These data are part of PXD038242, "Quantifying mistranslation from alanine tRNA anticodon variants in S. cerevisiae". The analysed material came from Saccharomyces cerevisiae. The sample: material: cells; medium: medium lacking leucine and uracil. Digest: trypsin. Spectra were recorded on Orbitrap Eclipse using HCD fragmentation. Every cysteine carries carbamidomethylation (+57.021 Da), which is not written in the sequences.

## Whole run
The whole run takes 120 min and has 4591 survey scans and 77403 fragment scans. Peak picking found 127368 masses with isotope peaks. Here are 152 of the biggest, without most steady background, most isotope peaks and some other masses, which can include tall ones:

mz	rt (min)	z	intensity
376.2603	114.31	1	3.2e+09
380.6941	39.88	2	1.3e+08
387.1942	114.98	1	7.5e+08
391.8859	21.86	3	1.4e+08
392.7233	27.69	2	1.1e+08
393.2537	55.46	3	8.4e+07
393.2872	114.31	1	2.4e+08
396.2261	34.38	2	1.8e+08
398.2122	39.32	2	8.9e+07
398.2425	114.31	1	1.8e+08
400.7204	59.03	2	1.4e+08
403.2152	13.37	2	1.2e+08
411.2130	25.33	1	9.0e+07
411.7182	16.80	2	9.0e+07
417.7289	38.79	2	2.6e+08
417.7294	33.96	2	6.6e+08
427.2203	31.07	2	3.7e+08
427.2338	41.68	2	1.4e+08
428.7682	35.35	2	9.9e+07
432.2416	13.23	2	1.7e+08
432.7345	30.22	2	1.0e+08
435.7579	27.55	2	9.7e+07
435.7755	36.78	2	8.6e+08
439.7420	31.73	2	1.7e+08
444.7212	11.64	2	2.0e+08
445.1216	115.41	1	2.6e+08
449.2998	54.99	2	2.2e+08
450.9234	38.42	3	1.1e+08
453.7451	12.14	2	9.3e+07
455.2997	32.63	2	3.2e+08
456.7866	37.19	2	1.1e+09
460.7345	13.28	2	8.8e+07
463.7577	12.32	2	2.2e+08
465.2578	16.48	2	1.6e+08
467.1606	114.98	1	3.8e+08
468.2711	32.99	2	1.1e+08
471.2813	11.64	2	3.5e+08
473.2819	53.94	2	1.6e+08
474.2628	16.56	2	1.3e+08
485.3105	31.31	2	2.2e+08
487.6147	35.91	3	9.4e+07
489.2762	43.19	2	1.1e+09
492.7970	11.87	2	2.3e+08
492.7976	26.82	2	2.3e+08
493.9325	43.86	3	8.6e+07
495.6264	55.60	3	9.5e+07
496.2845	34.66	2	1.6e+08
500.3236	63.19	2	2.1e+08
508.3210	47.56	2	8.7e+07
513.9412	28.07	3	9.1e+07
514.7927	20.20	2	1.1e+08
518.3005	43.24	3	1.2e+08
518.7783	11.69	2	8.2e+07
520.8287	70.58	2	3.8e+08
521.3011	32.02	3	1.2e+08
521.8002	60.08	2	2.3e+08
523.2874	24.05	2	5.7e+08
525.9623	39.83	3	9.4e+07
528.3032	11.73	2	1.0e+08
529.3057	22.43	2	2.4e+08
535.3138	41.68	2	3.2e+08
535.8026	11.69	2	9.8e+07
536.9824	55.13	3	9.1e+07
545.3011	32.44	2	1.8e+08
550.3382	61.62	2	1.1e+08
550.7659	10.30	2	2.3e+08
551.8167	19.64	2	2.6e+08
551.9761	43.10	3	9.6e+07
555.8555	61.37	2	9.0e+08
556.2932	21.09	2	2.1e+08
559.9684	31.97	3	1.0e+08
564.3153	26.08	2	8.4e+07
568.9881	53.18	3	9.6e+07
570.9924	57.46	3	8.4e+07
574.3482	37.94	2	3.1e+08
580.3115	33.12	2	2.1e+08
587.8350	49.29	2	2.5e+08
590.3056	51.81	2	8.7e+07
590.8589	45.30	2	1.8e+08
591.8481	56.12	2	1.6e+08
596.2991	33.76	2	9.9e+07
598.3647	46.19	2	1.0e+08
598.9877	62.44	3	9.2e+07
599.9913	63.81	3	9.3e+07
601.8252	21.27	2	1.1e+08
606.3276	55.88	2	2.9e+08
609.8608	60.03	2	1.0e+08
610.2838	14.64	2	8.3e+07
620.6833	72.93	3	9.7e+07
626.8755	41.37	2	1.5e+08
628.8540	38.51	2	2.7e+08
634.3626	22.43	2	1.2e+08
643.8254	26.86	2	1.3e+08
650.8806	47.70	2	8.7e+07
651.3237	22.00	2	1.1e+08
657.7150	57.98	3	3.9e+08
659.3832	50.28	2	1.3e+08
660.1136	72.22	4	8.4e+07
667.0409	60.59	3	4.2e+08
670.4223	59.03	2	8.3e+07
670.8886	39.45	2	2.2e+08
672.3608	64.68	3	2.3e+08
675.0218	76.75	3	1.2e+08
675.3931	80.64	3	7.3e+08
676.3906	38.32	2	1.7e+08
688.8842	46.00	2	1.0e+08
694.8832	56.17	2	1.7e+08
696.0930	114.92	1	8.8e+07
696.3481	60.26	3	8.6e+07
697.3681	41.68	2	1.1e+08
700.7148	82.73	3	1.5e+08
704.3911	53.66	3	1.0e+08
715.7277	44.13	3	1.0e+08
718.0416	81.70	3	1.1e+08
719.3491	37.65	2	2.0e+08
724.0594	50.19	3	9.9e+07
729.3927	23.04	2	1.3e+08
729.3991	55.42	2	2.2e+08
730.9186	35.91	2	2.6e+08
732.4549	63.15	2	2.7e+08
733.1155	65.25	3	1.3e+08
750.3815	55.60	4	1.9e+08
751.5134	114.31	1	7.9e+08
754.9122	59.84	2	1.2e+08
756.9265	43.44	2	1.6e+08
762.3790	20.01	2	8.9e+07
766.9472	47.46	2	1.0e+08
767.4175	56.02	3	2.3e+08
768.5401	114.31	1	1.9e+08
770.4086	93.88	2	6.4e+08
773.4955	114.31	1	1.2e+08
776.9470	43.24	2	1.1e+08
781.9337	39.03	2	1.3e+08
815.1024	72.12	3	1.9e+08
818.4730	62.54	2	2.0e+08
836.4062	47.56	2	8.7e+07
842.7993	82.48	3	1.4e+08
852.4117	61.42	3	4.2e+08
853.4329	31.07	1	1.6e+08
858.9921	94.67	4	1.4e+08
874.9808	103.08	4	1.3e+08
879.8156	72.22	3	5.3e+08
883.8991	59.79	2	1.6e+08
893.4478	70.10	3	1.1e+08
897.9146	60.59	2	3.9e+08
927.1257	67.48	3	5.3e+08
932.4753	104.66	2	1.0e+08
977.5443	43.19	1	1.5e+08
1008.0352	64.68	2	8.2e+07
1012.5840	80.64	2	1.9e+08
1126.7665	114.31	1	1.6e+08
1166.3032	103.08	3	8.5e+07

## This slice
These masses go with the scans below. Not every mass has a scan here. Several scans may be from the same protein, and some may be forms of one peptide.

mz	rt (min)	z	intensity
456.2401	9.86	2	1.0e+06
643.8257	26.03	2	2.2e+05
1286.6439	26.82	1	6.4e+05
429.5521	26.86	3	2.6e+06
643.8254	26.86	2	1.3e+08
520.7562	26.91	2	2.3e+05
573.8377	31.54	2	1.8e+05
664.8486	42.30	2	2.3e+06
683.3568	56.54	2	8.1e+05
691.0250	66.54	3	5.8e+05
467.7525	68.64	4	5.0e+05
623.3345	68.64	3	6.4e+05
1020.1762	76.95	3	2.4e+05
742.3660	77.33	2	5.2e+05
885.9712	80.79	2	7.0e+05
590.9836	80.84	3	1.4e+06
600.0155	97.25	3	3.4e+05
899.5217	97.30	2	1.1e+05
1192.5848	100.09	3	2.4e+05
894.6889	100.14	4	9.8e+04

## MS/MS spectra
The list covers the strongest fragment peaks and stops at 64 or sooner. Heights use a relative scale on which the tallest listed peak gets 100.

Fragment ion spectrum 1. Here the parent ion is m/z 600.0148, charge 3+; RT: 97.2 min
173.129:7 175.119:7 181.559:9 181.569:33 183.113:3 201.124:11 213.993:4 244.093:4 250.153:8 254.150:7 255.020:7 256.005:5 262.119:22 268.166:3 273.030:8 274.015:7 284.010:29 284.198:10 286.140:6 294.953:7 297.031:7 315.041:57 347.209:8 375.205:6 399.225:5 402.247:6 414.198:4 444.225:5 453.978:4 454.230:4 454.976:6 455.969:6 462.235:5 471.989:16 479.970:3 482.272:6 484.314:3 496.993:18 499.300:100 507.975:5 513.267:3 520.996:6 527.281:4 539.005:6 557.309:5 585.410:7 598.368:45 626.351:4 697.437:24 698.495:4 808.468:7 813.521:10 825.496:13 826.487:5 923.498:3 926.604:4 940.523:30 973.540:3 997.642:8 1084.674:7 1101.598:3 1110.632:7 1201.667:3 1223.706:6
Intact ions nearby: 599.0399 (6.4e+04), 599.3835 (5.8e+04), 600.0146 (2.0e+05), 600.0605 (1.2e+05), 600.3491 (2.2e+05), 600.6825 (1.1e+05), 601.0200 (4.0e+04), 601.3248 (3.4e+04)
Ranking:
#1 GGFLSILK[+42.0106]DQVVPNLR (99%)
From: Synchronized import protein 1 (SYO1, Q07395)
Ions assigned: int LS-CO 173.13; y1 175.12; int LS-H2O 183.11; int LS 201.12; int DQ 244.09; y4²⁺ 250.15; b3 262.12; int LK[+42.0106] 284.20; int K[+42.0106]D 286.14; a4 347.21; b4 375.21; int LK[+42.0106]D 399.23; y3 402.25; int K[+42.0106]DQ 414.20; b5-H2O 444.23; b5 462.24; y4-NH3 482.27; int SILK[+42.0106] 484.31; y4 499.30; int K[+42.0106]DQV 513.27; int LK[+42.0106]DQ 527.28; b6-H2O 557.31; y5 598.37; y6 697.44; y7-NH3 808.47; y7 825.50; y8-NH3 923.50; y8 940.52; b9 973.54; b10 1101.60; y9 1110.63; y10 1223.71

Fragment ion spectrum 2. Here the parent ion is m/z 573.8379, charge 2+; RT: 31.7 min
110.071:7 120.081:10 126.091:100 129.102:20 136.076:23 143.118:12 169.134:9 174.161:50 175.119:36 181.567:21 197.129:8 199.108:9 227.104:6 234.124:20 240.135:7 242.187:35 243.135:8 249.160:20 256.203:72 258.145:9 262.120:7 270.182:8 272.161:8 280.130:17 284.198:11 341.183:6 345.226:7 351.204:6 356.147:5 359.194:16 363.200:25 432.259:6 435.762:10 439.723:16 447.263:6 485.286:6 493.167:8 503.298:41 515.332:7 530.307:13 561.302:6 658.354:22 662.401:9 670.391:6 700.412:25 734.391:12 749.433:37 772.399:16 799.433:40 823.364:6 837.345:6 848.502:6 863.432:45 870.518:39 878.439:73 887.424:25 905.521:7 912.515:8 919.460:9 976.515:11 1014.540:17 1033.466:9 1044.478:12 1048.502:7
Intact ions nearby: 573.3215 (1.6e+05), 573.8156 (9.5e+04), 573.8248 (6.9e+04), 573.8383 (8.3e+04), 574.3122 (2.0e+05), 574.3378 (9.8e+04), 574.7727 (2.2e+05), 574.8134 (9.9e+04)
Ranking:
#1 YLK[+42.0106]K[+42.0106]NQLR (40%)
#2 none of these (60%)
From: Large ribosomal subunit protein eL22A (RPL22A, P05749) (or a close relative), if the peptide is right
Ions assigned: Imm-K(ac)-NH3 126.09; Imm-Y 136.08; Imm-K(ac) 143.12; y1 175.12; a2 249.16; y6²⁺ 435.76; b3 447.26; y4 530.31; y5 700.41; y6 870.52

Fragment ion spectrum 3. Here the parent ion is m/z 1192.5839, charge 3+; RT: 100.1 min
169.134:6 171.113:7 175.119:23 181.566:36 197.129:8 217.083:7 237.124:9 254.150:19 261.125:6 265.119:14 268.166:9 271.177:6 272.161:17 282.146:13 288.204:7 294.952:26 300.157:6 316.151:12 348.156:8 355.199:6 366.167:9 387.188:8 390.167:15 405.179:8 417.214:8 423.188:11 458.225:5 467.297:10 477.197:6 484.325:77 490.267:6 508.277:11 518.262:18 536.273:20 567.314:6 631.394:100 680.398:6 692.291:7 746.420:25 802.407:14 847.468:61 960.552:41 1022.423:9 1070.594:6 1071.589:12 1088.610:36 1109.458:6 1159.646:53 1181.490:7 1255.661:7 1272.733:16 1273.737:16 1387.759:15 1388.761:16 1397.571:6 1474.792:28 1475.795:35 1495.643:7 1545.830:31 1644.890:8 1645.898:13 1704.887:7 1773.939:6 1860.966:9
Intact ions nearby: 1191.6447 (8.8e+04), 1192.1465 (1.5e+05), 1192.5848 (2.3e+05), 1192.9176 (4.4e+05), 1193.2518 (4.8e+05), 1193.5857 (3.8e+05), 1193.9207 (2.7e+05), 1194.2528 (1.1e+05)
Ranking:
#1 GITYTPYESSGACK[+42.0106]SASEVASDLAQLTDFPVIR (99%)
From: Probable family 17 glucosidase SCW4 (SCW4, P53334)
Ions assigned: int PV-CO 169.13; b2 171.11; y1 175.12; int PV 197.13; int ES 217.08; int TY-CO 237.12; b3-H2O 254.15; int PY 261.13; int TY 265.12; y2-NH3 271.18; b3 272.16; int EVA-H2O 282.15; y2 288.20; int EVA 300.16; int SEV 316.15; int TYT-H2O 348.16; int TYT 366.17; int ASEV 387.19; int PYE 390.17; b4-H2O 417.21; int QLTD 458.23; y4-NH3 467.30; int PYES 477.20; y4 484.33; a5 508.28; b5-H2O 518.26; b5 536.27; y5 631.39; y6 746.42; y7 847.47; y8 960.55; y9-H2O 1070.59; y9-NH3 1071.59; y9 1088.61; y10 1159.65; y11 1272.73; y11 13C 1273.74; y12 1387.76; y12 13C 1388.76; y13 1474.79; y13 13C 1475.80; y14 1545.83; y15 1644.89; y15 13C 1645.90; y16 1773.94; y17 1860.97

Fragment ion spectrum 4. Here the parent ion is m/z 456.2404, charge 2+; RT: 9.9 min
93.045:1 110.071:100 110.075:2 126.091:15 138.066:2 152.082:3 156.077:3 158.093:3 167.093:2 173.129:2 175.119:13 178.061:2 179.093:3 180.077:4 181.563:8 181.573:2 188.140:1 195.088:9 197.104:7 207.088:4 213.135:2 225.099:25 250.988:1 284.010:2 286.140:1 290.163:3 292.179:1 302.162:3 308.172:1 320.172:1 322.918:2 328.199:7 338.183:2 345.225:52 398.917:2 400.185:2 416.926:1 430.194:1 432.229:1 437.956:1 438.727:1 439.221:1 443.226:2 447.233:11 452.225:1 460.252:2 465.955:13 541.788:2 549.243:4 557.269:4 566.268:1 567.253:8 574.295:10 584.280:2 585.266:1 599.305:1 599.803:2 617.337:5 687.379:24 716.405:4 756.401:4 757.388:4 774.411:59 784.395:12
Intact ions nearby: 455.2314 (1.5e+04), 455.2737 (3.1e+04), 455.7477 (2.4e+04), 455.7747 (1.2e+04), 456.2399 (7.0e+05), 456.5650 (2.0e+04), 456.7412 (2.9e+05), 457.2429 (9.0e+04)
Ranking:
#1 HSINDK[+42.0106]R (99%)
From: Cell division control protein 3 (CDC3, P32457)
Ions assigned: Imm-H 110.07; Imm-K(ac)-NH3 126.09; y1-NH3 158.09; y1 175.12; a2 197.10; b2-H2O 207.09; b2 225.10; int DK[+42.0106] 286.14; b3-H2O 320.17; y2-NH3 328.20; b3 338.18; y2 345.23; int NDK[+42.0106] 400.19; int SIND 430.19; y3-NH3 443.23; prec-H2O²⁺ 447.23; b4 452.23; y3 460.25; b5-H2O 549.24; y4-NH3 557.27; b5 567.25; y4 574.30; y5 687.38; y6-H2O 756.40; y6-NH3 757.39; y6 774.41

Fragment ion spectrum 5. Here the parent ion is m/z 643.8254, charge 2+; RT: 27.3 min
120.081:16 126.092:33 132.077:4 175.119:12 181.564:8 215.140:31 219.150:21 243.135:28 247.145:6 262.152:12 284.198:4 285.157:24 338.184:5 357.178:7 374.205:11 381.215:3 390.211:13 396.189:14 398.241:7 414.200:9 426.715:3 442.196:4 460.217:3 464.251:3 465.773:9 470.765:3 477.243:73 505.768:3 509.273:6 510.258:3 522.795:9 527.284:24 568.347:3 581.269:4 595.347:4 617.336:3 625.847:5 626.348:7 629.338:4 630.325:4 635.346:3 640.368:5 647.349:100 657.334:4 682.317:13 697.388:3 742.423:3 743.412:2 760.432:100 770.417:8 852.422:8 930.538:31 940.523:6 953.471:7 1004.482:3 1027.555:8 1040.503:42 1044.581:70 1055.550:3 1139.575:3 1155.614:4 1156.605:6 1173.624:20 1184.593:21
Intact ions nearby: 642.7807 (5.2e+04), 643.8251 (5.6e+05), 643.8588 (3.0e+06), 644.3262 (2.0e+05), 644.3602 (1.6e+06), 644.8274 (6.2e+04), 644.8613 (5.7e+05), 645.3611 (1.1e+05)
Ranking:
#1 FVSTK[+42.0106]TNEYR (99%)
From: Large ribosomal subunit protein eL22A (RPL22A, P05749)
Ions assigned: Imm-F 120.08; Imm-K(ac)-NH3 126.09; y1 175.12; a2 219.15; b2 247.15; y2 338.18; y6²⁺ 426.72; y7²⁺ 477.24; y4 581.27; y5 682.32; y6 852.42; y7 953.47; y8 1040.50; y9 1139.58

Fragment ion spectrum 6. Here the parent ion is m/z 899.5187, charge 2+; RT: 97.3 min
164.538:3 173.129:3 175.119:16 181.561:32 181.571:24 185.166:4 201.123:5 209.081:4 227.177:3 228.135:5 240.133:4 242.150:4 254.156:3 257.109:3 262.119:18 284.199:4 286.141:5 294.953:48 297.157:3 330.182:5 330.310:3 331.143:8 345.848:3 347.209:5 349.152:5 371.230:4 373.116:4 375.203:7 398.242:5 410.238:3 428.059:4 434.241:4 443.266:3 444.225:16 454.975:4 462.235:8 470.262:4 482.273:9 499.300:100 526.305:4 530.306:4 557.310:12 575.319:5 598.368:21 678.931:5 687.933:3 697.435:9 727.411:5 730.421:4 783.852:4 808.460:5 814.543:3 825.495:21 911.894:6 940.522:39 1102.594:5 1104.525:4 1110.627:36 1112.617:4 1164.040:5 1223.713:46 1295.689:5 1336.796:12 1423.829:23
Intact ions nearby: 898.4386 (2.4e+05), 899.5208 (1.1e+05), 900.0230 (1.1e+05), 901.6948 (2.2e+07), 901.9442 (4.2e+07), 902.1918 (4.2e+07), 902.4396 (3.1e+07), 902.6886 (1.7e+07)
The same neutral mass as scan 1, in a different charge state and at about the same time. Recurring here: that scan's y1, y4, y5, y6, y7, y8, y9 and y10.
Ranking:
#1 GGFLSILK[+42.0106]DQVVPNLR (99%)
From: Synchronized import protein 1 (SYO1, Q07395)
Ions assigned: int LS-CO 173.13; y1 175.12; int LS 201.12; int IL 227.18; int QV 228.14; b3 262.12; int LK[+42.0106] 284.20; int K[+42.0106]D 286.14; a4 347.21; b4 375.20; int VVPN 410.24; a5 434.24; b5-H2O 444.23; b5 462.24; y4-NH3 482.27; y4 499.30; b6-H2O 557.31; b6 575.32; y5 598.37; y6 697.44; y7 825.50; y8 940.52; y9 1110.63; y10 1223.71; y11 1336.80; y12 1423.83

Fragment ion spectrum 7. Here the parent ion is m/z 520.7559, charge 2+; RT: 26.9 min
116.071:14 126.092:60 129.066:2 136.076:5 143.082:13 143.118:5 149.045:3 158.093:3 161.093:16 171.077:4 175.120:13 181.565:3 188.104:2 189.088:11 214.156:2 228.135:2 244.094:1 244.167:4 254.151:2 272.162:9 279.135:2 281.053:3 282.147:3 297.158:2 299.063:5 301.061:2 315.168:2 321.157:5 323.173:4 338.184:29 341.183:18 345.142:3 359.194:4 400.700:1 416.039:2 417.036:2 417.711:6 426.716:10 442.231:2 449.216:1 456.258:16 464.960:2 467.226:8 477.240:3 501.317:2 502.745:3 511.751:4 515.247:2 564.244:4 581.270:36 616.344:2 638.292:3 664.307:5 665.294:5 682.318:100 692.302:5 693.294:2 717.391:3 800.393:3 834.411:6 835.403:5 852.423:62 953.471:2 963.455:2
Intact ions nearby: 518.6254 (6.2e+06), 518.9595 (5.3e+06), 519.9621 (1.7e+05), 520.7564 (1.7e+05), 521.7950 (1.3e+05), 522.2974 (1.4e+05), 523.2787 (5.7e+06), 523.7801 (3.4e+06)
Compared with scan 5, this peptide measures about 246.14 Da lighter. Recurring here: scan 5's y1, y2, y4, y5, y6, y6²⁺, y7 and y7²⁺.
Ranking:
#1 STK[+42.0106]TNEYR (99%)
From: Large ribosomal subunit protein eL22A (RPL22A, P05749)
Ions assigned: Imm-K(ac)-NH3 126.09; Imm-Y 136.08; Imm-K(ac) 143.12; y1-NH3 158.09; a2 161.09; b2-H2O 171.08; y1 175.12; b2 189.09; int NE 244.09; int TK[+42.0106]-CO 244.17; int TK[+42.0106]-H2O 254.15; int TK[+42.0106] 272.16; b5-NH3²⁺ 279.14; y2-NH3 321.16; y2 338.18; b3-H2O 341.18; int TNE 345.14; b3 359.19; y6-H2O²⁺ 417.71; y6²⁺ 426.72; b4-H2O 442.23; y3-H2O 449.22; y3 467.23; y7²⁺ 477.24; prec-H2O²⁺ 511.75; int K[+42.0106]TNE 515.25; y4-NH3 564.24; y4 581.27; y5-H2O 664.31; y5-NH3 665.29; y5 682.32; y6-H2O 834.41; y6-NH3 835.40; y6 852.42; y7 953.47

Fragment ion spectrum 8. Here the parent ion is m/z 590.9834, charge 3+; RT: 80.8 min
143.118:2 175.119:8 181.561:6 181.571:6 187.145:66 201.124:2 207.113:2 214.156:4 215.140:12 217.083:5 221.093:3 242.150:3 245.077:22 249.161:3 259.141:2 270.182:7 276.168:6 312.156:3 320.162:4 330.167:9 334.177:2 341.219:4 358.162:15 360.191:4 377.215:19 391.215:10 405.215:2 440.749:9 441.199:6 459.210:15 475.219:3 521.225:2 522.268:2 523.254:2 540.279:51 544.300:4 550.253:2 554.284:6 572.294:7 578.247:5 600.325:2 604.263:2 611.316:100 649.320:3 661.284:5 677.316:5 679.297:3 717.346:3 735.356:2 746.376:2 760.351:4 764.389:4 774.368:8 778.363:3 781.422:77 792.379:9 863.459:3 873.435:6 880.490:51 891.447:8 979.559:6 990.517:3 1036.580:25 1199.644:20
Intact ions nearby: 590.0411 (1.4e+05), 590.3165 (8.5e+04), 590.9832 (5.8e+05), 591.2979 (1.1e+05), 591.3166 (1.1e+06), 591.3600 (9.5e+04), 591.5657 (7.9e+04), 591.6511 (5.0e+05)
Ranking:
#1 TIDEIYGVVK[+42.0106]AYTTR (99%)
From: Adenylosuccinate synthetase (ADE12, P80210)
Ions assigned: Imm-K(ac) 143.12; y1 175.12; a2 187.15; int K[+42.0106]A-CO 214.16; b2 215.14; int DE-CO 217.08; int YG 221.09; int K[+42.0106]A 242.15; int DE 245.08; y2-NH3 259.14; int VK[+42.0106] 270.18; y2 276.17; b3-H2O 312.16; int YGV 320.16; b3 330.17; int IYG 334.18; int VK[+42.0106]A 341.22; int IDE 358.16; y3-NH3 360.19; y3 377.22; y6²⁺ 391.22; int K[+42.0106]AY 405.22; y7²⁺ 440.75; b4-H2O 441.20; b4 459.21; int DEIY 521.23; y4-H2O 522.27; y4-NH3 523.25; y4 540.28; a5 544.30; b5-H2O 554.28; b5 572.29; y10²⁺ 600.33; y5 611.32; b6-H2O 717.35; b6 735.36; y6-NH3 764.39; b7-H2O 774.37; y6 781.42; b7 792.38; y7-NH3 863.46; b8-H2O 873.44; y7 880.49; b8 891.45; y8 979.56; b9 990.52; y9 1036.58; y10 1199.64

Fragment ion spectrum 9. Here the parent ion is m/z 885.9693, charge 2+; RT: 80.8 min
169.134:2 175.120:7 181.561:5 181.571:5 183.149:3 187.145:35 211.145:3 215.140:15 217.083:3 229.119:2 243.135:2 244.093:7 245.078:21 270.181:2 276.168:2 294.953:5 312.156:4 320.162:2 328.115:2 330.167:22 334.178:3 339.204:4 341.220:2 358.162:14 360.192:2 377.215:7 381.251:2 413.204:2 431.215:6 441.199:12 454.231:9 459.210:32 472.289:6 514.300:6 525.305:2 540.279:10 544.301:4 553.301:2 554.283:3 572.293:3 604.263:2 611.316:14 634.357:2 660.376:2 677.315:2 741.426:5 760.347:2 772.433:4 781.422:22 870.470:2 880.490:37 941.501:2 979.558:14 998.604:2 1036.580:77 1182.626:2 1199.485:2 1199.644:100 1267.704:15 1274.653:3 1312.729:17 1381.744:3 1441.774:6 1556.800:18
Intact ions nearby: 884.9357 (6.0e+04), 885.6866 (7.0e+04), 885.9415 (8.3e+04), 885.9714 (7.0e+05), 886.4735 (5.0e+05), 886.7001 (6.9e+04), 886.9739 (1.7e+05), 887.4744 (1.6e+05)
Same neutral mass as scan 8, in a different charge state and at about the same time. Recurring here: scan 8's y3, y4, y5, y6, y7, y8, y9 and y10.
Ranking:
#1 TIDEIYGVVK[+42.0106]AYTTR (99%)
From: Adenylosuccinate synthetase (ADE12, P80210)
Ions assigned: y1 175.12; a2 187.15; b2 215.14; int DE-CO 217.08; int ID 229.12; int EI 243.14; int DE 245.08; int VK[+42.0106] 270.18; y2 276.17; b3-H2O 312.16; int YGV 320.16; b3 330.17; int IYG 334.18; int VK[+42.0106]A 341.22; int IDE 358.16; y3-NH3 360.19; y3 377.22; a4 431.22; b4-H2O 441.20; b4 459.21; y4 540.28; a5 544.30; b5-H2O 554.28; b5 572.29; y5 611.32; y6 781.42; y7 880.49; y8 979.56; y9 1036.58; y10-NH3 1182.63; y10 1199.64; y11 1312.73; y12 1441.77; y13 1556.80
Probable second peptide in the scan: DQFNPGDLLSNVPLSR (2+, m/z 886.46): b2 244.09; y4 472.29; y7 772.43; y9 998.60; y12 1267.70; y13 1381.74

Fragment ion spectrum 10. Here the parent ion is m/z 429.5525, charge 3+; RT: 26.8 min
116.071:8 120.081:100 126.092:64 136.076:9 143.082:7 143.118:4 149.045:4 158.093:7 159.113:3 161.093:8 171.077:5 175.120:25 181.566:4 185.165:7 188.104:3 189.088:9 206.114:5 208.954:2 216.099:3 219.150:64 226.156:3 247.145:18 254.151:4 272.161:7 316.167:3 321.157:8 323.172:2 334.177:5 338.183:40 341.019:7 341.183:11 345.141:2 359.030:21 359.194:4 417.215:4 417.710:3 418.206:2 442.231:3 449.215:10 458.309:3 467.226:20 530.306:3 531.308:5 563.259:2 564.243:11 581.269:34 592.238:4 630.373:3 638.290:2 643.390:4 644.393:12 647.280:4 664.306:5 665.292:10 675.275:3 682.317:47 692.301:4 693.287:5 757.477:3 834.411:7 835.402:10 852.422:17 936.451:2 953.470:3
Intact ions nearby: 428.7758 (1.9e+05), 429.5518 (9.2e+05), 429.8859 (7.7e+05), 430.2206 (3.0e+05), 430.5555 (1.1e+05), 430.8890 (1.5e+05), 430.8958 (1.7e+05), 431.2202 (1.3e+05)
The same neutral mass as scan 5, at another charge and at about the same time. The peaks in common include that scan's b2, y1, y2, y4, y5, y6 and y7.
Ranking:
#1 FVSTK[+42.0106]TNEYR (99%)
From: Large ribosomal subunit protein eL22A (RPL22A, P05749)
Ions assigned: Imm-F 120.08; Imm-K(ac)-NH3 126.09; Imm-Y 136.08; Imm-K(ac) 143.12; y1-NH3 158.09; int ST-CO 161.09; int ST-H2O 171.08; y1 175.12; int TN-CO 188.10; int ST 189.09; int TN 216.10; a2 219.15; b2 247.15; int TK[+42.0106]-H2O 254.15; int TK[+42.0106] 272.16; b3-H2O 316.17; y2-NH3 321.16; b3 334.18; y2 338.18; int STK[+42.0106]-H2O 341.18; int TNE 345.14; int STK[+42.0106] 359.19; b4-H2O 417.22; y6-H2O²⁺ 417.71; y6-NH3²⁺ 418.21; y3-H2O 449.22; y3 467.23; y4-H2O 563.26; y4-NH3 564.24; y4 581.27; y5-H2O 664.31; y5-NH3 665.29; y5 682.32; y6-H2O 834.41; y6-NH3 835.40; y6 852.42; y7-NH3 936.45; y7 953.47

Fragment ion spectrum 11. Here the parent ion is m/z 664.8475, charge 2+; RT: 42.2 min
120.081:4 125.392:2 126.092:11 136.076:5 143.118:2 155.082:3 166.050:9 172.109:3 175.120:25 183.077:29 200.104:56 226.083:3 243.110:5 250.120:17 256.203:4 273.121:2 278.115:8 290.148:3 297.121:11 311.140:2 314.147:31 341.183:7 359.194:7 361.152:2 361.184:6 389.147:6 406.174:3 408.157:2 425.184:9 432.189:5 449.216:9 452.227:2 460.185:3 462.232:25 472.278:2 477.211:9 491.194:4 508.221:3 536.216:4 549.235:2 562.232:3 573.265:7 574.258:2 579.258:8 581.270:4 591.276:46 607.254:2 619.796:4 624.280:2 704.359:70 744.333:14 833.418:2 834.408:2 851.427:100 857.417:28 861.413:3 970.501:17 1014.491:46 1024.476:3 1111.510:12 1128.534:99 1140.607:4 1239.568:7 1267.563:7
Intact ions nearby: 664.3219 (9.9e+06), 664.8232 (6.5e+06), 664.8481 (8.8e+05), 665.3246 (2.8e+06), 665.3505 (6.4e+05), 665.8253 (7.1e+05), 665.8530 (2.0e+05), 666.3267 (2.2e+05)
Ranking:
#1 TSK[+42.0106]ILYENYR (90%)
From: Cell division control protein 3 (CDC3, P32457)
Ions assigned: Imm-K(ac)-NH3 126.09; Imm-Y 136.08; Imm-K(ac) 143.12; y1 175.12; b3-H2O 341.18; b3 359.19; y3 452.23; b4 472.28; y4 581.27; y5 744.33; y6 857.42; y7 970.50; y8 1140.61

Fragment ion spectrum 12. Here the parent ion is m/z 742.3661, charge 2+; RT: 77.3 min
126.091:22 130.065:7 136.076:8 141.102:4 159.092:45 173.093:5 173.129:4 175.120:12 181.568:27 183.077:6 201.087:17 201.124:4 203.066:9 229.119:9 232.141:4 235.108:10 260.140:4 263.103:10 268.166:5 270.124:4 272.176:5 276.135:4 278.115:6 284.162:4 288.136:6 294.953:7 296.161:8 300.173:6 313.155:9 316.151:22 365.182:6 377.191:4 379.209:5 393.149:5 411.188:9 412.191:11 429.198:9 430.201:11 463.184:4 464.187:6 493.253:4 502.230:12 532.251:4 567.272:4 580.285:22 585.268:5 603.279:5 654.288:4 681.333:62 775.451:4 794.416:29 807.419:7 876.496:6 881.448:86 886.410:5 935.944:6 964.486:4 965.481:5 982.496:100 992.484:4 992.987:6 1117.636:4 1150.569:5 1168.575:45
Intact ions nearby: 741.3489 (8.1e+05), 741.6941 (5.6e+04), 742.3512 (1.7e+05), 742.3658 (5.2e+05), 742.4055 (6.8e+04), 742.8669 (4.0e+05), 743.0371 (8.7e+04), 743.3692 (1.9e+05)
Ranking:
#1 SDIWTSITSNFGR (99%)
From: Synchronized import protein 1 (SYO1, Q07395)
Ions assigned: Imm-W 159.09; int SI-CO 173.13; y1 175.12; int SI 201.12; b2 203.07; int DI 229.12; y2 232.14; int WT-CO 260.14; int WT-H2O 270.12; int IW-CO 272.18; int WT 288.14; int IW 300.17; b3 316.15; y3 379.21; y4 493.25; b4 502.23; y5 580.29; b5-H2O 585.27; b5 603.28; y6 681.33; y7 794.42; y8 881.45; y9-H2O 964.49; y9-H2O 13C 965.48; y9 982.50; y10-H2O 1150.57; y10 1168.58

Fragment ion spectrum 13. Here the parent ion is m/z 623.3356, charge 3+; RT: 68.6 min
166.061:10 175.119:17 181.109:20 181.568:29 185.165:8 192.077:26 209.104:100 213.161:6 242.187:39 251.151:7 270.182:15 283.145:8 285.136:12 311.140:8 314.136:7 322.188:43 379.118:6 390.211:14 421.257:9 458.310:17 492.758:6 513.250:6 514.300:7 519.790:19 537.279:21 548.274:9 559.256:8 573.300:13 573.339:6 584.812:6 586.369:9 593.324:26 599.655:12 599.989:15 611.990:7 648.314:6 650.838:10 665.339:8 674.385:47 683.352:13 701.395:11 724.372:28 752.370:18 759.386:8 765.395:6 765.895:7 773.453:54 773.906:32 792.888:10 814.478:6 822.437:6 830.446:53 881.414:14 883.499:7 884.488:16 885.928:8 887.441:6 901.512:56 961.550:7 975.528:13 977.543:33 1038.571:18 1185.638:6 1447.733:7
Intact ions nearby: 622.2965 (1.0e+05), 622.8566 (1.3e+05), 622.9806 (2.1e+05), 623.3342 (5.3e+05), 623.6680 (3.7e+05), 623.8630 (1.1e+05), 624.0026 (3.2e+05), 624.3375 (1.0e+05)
Ranking:
#1 AHLVFDFHQVTDK[+42.0106]LR (99%)
From: Adenylosuccinate synthetase (ADE12, P80210)
Ions assigned: y1 175.12; a2 181.11; int LV-CO 185.17; b2 209.10; int LV 213.16; int HL 251.15; int FH 285.14; b3 322.19; b4 421.26; y3 458.31; y8²⁺ 519.79; b9²⁺ 548.27; y4 573.34; y9-NH3²⁺ 584.81; y9²⁺ 593.32; y14³⁺ 599.66; y14³⁺ 13C 599.99; y10²⁺ 650.84; b6-H2O 665.34; y5 674.39; b6 683.35; y11²⁺ 724.37; y12-NH3²⁺ 765.40; y12-NH3²⁺ 13C 765.90; y6 773.45; y12²⁺ 773.91; y13²⁺ 830.45; y7-H2O 883.50; y7-NH3 884.49; y7 901.51; y8 1038.57; y9 1185.64; y11 1447.73

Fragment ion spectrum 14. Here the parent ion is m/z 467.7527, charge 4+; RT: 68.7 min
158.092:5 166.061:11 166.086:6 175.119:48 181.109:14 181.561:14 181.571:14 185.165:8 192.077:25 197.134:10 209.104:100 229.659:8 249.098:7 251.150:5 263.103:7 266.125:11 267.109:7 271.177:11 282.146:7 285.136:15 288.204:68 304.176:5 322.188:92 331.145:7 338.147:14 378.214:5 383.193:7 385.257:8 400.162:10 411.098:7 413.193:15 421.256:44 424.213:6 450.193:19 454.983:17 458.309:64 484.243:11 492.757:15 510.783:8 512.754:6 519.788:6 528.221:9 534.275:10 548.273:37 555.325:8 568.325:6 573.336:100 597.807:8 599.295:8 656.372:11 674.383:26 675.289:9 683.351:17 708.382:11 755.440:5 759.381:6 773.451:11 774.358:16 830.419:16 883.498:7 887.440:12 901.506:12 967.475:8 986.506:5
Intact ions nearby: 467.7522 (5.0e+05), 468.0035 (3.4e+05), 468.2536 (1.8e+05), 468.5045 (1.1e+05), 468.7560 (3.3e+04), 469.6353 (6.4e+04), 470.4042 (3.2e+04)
Same neutral mass as scan 13, at another charge and at about the same time. The peaks in common include that scan's b9²⁺, y1, y3, y4, y5, y6, y7 and y8²⁺.
Ranking:
#1 AHLVFDFHQVTDK[+42.0106]LR (99%)
From: Adenylosuccinate synthetase (ADE12, P80210)
Ions assigned: y1-NH3 158.09; y1 175.12; a2 181.11; b2 209.10; y3²⁺ 229.66; int HL 251.15; int FD 263.10; int HQ 266.13; y2-NH3 271.18; int FH 285.14; y2 288.20; b3-H2O 304.18; b3 322.19; int DFH 400.16; int FHQ 413.19; b4 421.26; y3 458.31; b8²⁺ 484.24; y8-H2O²⁺ 510.78; y8²⁺ 519.79; int DFHQ 528.22; b9²⁺ 548.27; y4-H2O 555.33; b5 568.33; y4 573.34; b10²⁺ 597.81; y5-H2O 656.37; y5 674.38; b6 683.35; y6-H2O 755.44; y6 773.45; b7 830.42; y7-H2O 883.50; y7 901.51; b8 967.48

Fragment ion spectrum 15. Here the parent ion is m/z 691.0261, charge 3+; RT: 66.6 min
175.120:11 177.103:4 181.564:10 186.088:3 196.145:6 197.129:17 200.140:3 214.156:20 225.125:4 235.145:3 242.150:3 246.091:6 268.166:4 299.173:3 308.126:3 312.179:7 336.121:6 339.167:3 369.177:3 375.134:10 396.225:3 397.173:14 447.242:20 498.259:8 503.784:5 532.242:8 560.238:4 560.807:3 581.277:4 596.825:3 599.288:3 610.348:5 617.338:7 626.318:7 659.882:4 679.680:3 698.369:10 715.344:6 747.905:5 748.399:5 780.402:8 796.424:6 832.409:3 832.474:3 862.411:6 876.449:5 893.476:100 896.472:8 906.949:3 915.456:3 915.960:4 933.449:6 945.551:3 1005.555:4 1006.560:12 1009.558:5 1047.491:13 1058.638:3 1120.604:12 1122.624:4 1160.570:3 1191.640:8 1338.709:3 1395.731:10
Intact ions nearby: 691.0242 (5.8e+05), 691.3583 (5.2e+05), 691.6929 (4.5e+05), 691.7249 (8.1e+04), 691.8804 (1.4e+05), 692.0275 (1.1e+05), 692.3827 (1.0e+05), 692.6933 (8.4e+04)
Ranking:
#1 QIN[+0.9840]GYVGFANLPK[+42.0106]QWHR (90%)
From: Cell division control protein 3 (CDC3, P32457)
Ions assigned: y1 175.12; int AN 186.09; a2 214.16; b2-NH3 225.13; b2 242.15; int PK[+42.0106] 268.17; int K[+42.0106]Q 299.17; y2 312.18; int N[+0.9840]GY 336.12; b3-H2O 339.17; int PK[+42.0106]Q 396.23; b4-NH3 397.17; y6²⁺ 447.24; y3 498.26; y7²⁺ 503.78; b5-NH3 560.24; y8²⁺ 560.81; y4 626.32; y11²⁺ 698.37; b7-H2O 715.34; y12²⁺ 747.91; y5 796.42; b8-H2O 862.41; y6-NH3 876.45; y6 893.48; y15-NH3²⁺ 906.95; y15²⁺ 915.46; y15²⁺ 13C 915.96; b9-H2O 933.45; y7 1006.56; b10-H2O 1047.49; y8 1120.60; b11-H2O 1160.57; y9 1191.64; y10 1338.71; y11 1395.73

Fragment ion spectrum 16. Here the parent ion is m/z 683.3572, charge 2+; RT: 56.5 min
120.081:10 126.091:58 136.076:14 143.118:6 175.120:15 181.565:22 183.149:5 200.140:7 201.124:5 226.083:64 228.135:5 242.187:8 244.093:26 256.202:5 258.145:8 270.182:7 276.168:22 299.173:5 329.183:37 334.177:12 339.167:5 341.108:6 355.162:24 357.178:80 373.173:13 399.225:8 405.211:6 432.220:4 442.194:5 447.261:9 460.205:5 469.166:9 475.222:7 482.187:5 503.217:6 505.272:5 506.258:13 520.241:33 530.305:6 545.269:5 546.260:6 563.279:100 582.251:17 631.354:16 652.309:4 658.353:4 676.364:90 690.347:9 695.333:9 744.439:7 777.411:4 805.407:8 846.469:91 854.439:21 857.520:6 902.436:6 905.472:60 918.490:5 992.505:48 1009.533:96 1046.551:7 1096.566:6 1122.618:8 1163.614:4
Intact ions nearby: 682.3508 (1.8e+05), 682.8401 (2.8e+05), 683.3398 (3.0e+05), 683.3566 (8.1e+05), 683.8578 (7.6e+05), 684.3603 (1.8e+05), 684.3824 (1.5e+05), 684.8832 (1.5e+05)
Ranking:
#1 [+42.0106]-SNLYK[+42.0106]IGTETR (99%)
From: Protein AIM7 (AIM7, Q12156)
Ions assigned: Imm-K(ac)-NH3 126.09; Imm-Y 136.08; Imm-K(ac) 143.12; y1 175.12; int NL-CO 200.14; b2-H2O 226.08; int NL 228.14; b2 244.09; y2 276.17; a3 329.18; int YK[+42.0106] 334.18; b3-H2O 339.17; b3 357.18; y3 405.21; int LYK[+42.0106] 447.26; b4-NH3 503.22; y8²⁺ 505.27; y4 506.26; b4 520.24; y5-H2O 545.27; y5 563.28; y6-H2O 658.35; y6 676.36; b5 690.35; y7 846.47; y8-NH3 992.51; y8 1009.53; y9 1122.62

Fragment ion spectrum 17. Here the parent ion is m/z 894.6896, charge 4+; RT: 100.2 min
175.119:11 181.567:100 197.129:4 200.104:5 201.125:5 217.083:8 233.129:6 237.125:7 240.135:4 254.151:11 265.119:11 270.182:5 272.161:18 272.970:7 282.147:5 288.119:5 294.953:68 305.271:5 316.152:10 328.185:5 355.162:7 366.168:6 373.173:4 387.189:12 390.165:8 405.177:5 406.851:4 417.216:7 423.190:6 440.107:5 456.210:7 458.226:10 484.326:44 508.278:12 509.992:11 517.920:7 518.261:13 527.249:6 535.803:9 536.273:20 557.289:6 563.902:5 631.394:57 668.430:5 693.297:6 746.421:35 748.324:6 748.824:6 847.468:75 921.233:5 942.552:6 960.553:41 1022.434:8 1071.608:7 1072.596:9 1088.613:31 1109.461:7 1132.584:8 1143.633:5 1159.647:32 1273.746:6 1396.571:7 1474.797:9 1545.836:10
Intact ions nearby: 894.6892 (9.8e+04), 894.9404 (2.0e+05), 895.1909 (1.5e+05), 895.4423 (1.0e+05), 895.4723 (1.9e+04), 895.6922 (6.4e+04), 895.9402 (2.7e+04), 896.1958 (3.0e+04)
Same neutral mass as scan 3, in a different charge state and at about the same time. Recurring here: that scan's y5, y6, y7, y8, y9, y10, y13 and y14.
Ranking:
#1 GITYTPYESSGACK[+42.0106]SASEVASDLAQLTDFPVIR (90%)
From: Probable family 17 glucosidase SCW4 (SCW4, P53334)
Ions assigned: y1 175.12; int PV 197.13; int AQ 200.10; int ES 217.08; int TY-CO 237.13; b3-H2O 254.15; int TY 265.12; b3 272.16; int ASE 288.12; int SEV 316.15; int TYT 366.17; int VASD 373.17; int ASEV 387.19; int PYE 390.17; b4-H2O 417.22; int QLTD 458.23; y4 484.33; a5 508.28; b5-H2O 518.26; y9-H2O²⁺ 535.80; b5 536.27; y5 631.39; y6 746.42; y7 847.47; y8-H2O 942.55; y8 960.55; y9 1088.61; y10 1159.65; y13 1474.80; y14 1545.84

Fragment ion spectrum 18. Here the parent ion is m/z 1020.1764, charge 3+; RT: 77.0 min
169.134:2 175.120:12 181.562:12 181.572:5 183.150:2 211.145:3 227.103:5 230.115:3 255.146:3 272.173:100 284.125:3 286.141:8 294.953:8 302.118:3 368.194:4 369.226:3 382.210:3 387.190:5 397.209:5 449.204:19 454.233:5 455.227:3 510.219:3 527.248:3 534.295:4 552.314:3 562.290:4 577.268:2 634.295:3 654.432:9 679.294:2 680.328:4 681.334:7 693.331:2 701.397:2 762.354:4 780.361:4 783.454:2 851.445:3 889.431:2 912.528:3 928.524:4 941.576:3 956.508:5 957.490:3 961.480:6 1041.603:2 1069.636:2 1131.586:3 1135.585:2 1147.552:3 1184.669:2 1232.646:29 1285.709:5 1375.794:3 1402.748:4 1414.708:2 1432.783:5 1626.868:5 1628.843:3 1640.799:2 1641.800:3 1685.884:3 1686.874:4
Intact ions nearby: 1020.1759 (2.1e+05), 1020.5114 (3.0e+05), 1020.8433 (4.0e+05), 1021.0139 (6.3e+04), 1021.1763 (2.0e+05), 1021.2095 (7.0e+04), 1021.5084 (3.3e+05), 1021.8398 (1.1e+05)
Ranking: no confident match

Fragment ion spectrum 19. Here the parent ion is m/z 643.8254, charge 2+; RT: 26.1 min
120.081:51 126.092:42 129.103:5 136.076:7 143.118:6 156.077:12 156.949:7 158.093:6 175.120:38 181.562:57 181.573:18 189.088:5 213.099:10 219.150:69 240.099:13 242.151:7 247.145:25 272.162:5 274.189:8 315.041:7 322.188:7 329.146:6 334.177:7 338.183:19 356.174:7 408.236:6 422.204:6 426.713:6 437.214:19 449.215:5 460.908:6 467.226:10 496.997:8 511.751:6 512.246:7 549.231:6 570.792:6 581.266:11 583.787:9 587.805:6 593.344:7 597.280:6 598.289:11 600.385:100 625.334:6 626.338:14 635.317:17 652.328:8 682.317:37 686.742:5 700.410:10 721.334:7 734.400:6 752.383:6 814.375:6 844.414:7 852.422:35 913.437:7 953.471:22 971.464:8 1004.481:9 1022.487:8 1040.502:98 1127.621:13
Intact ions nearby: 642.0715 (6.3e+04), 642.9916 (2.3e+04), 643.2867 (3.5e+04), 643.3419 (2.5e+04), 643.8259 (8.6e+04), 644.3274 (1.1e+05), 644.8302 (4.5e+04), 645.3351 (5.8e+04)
Same precursor as scan 5. Shared peaks include that scan's y1, y2, y4, y5, y6, y6²⁺, y7 and y8.
Ranking:
#1 FVSTK[+42.0106]TNEYR (99%)
From: Large ribosomal subunit protein eL22A (RPL22A, P05749)
Ions assigned: Imm-F 120.08; Imm-K(ac)-NH3 126.09; Imm-Y 136.08; Imm-K(ac) 143.12; y1-NH3 158.09; y1 175.12; int ST 189.09; a2 219.15; b2 247.15; int TK[+42.0106] 272.16; b3 334.18; y2 338.18; y6²⁺ 426.71; y3-H2O 449.22; y3 467.23; y8-H2O²⁺ 511.75; y8-NH3²⁺ 512.25; y4 581.27; y5 682.32; y6 852.42; y7 953.47; y8-H2O 1022.49; y8 1040.50

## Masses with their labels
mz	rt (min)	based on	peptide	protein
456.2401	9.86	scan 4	HSINDK[+42.0106]R	CDC3
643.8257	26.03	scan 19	FVSTK[+42.0106]TNEYR	RPL22A
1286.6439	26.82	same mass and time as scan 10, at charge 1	FVSTK[+42.0106]TNEYR	RPL22A
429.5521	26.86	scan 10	FVSTK[+42.0106]TNEYR	RPL22A
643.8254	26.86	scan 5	FVSTK[+42.0106]TNEYR	RPL22A
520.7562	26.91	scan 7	STK[+42.0106]TNEYR	RPL22A
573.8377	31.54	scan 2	YLK[+42.0106]K[+42.0106]NQLR (only a guess)	RPL22A (or a close relative), if the peptide is right
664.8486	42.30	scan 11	TSK[+42.0106]ILYENYR	CDC3
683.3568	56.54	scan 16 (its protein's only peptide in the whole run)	[+42.0106]-SNLYK[+42.0106]IGTETR	AIM7 (rests on one peptide)
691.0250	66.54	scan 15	QIN[+0.9840]GYVGFANLPK[+42.0106]QWHR	CDC3
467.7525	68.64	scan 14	AHLVFDFHQVTDK[+42.0106]LR	ADE12
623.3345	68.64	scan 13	AHLVFDFHQVTDK[+42.0106]LR	ADE12
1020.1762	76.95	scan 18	not assigned	-
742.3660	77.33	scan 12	SDIWTSITSNFGR	SYO1
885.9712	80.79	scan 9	TIDEIYGVVK[+42.0106]AYTTR	ADE12
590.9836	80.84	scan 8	TIDEIYGVVK[+42.0106]AYTTR	ADE12
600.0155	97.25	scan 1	GGFLSILK[+42.0106]DQVVPNLR	SYO1
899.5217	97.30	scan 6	GGFLSILK[+42.0106]DQVVPNLR	SYO1
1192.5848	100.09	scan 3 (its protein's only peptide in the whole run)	GITYTPYESSGACK[+42.0106]SASEVASDLAQLTDFPVIR	SCW4 (rests on one peptide)
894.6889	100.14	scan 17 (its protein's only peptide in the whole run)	GITYTPYESSGACK[+42.0106]SASEVASDLAQLTDFPVIR	SCW4 (rests on one peptide)

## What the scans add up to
- Scans 1, 6 and 12: 2 peptides of Synchronized import protein 1 (SYO1, Q07395). These scans cover residues 119-131 and 565-580 of its 620 residues.
- Scans 4, 11 and 15: 3 peptides of Cell division control protein 3 (CDC3, P32457). These scans cover residues 95-111, 243-249 and 396-405 of its 520 residues.
- Scans 5, 7, 10 and 19: 2 peptides of Large ribosomal subunit protein eL22A (RPL22A, P05749). These scans cover residues 95-104 of its 121 residues. Scan 2 may belong here too.
- Scans 8, 9, 13 and 14: 2 peptides of Adenylosuccinate synthetase (ADE12, P80210). These scans cover residues 103-117 and 264-278 of its 433 residues.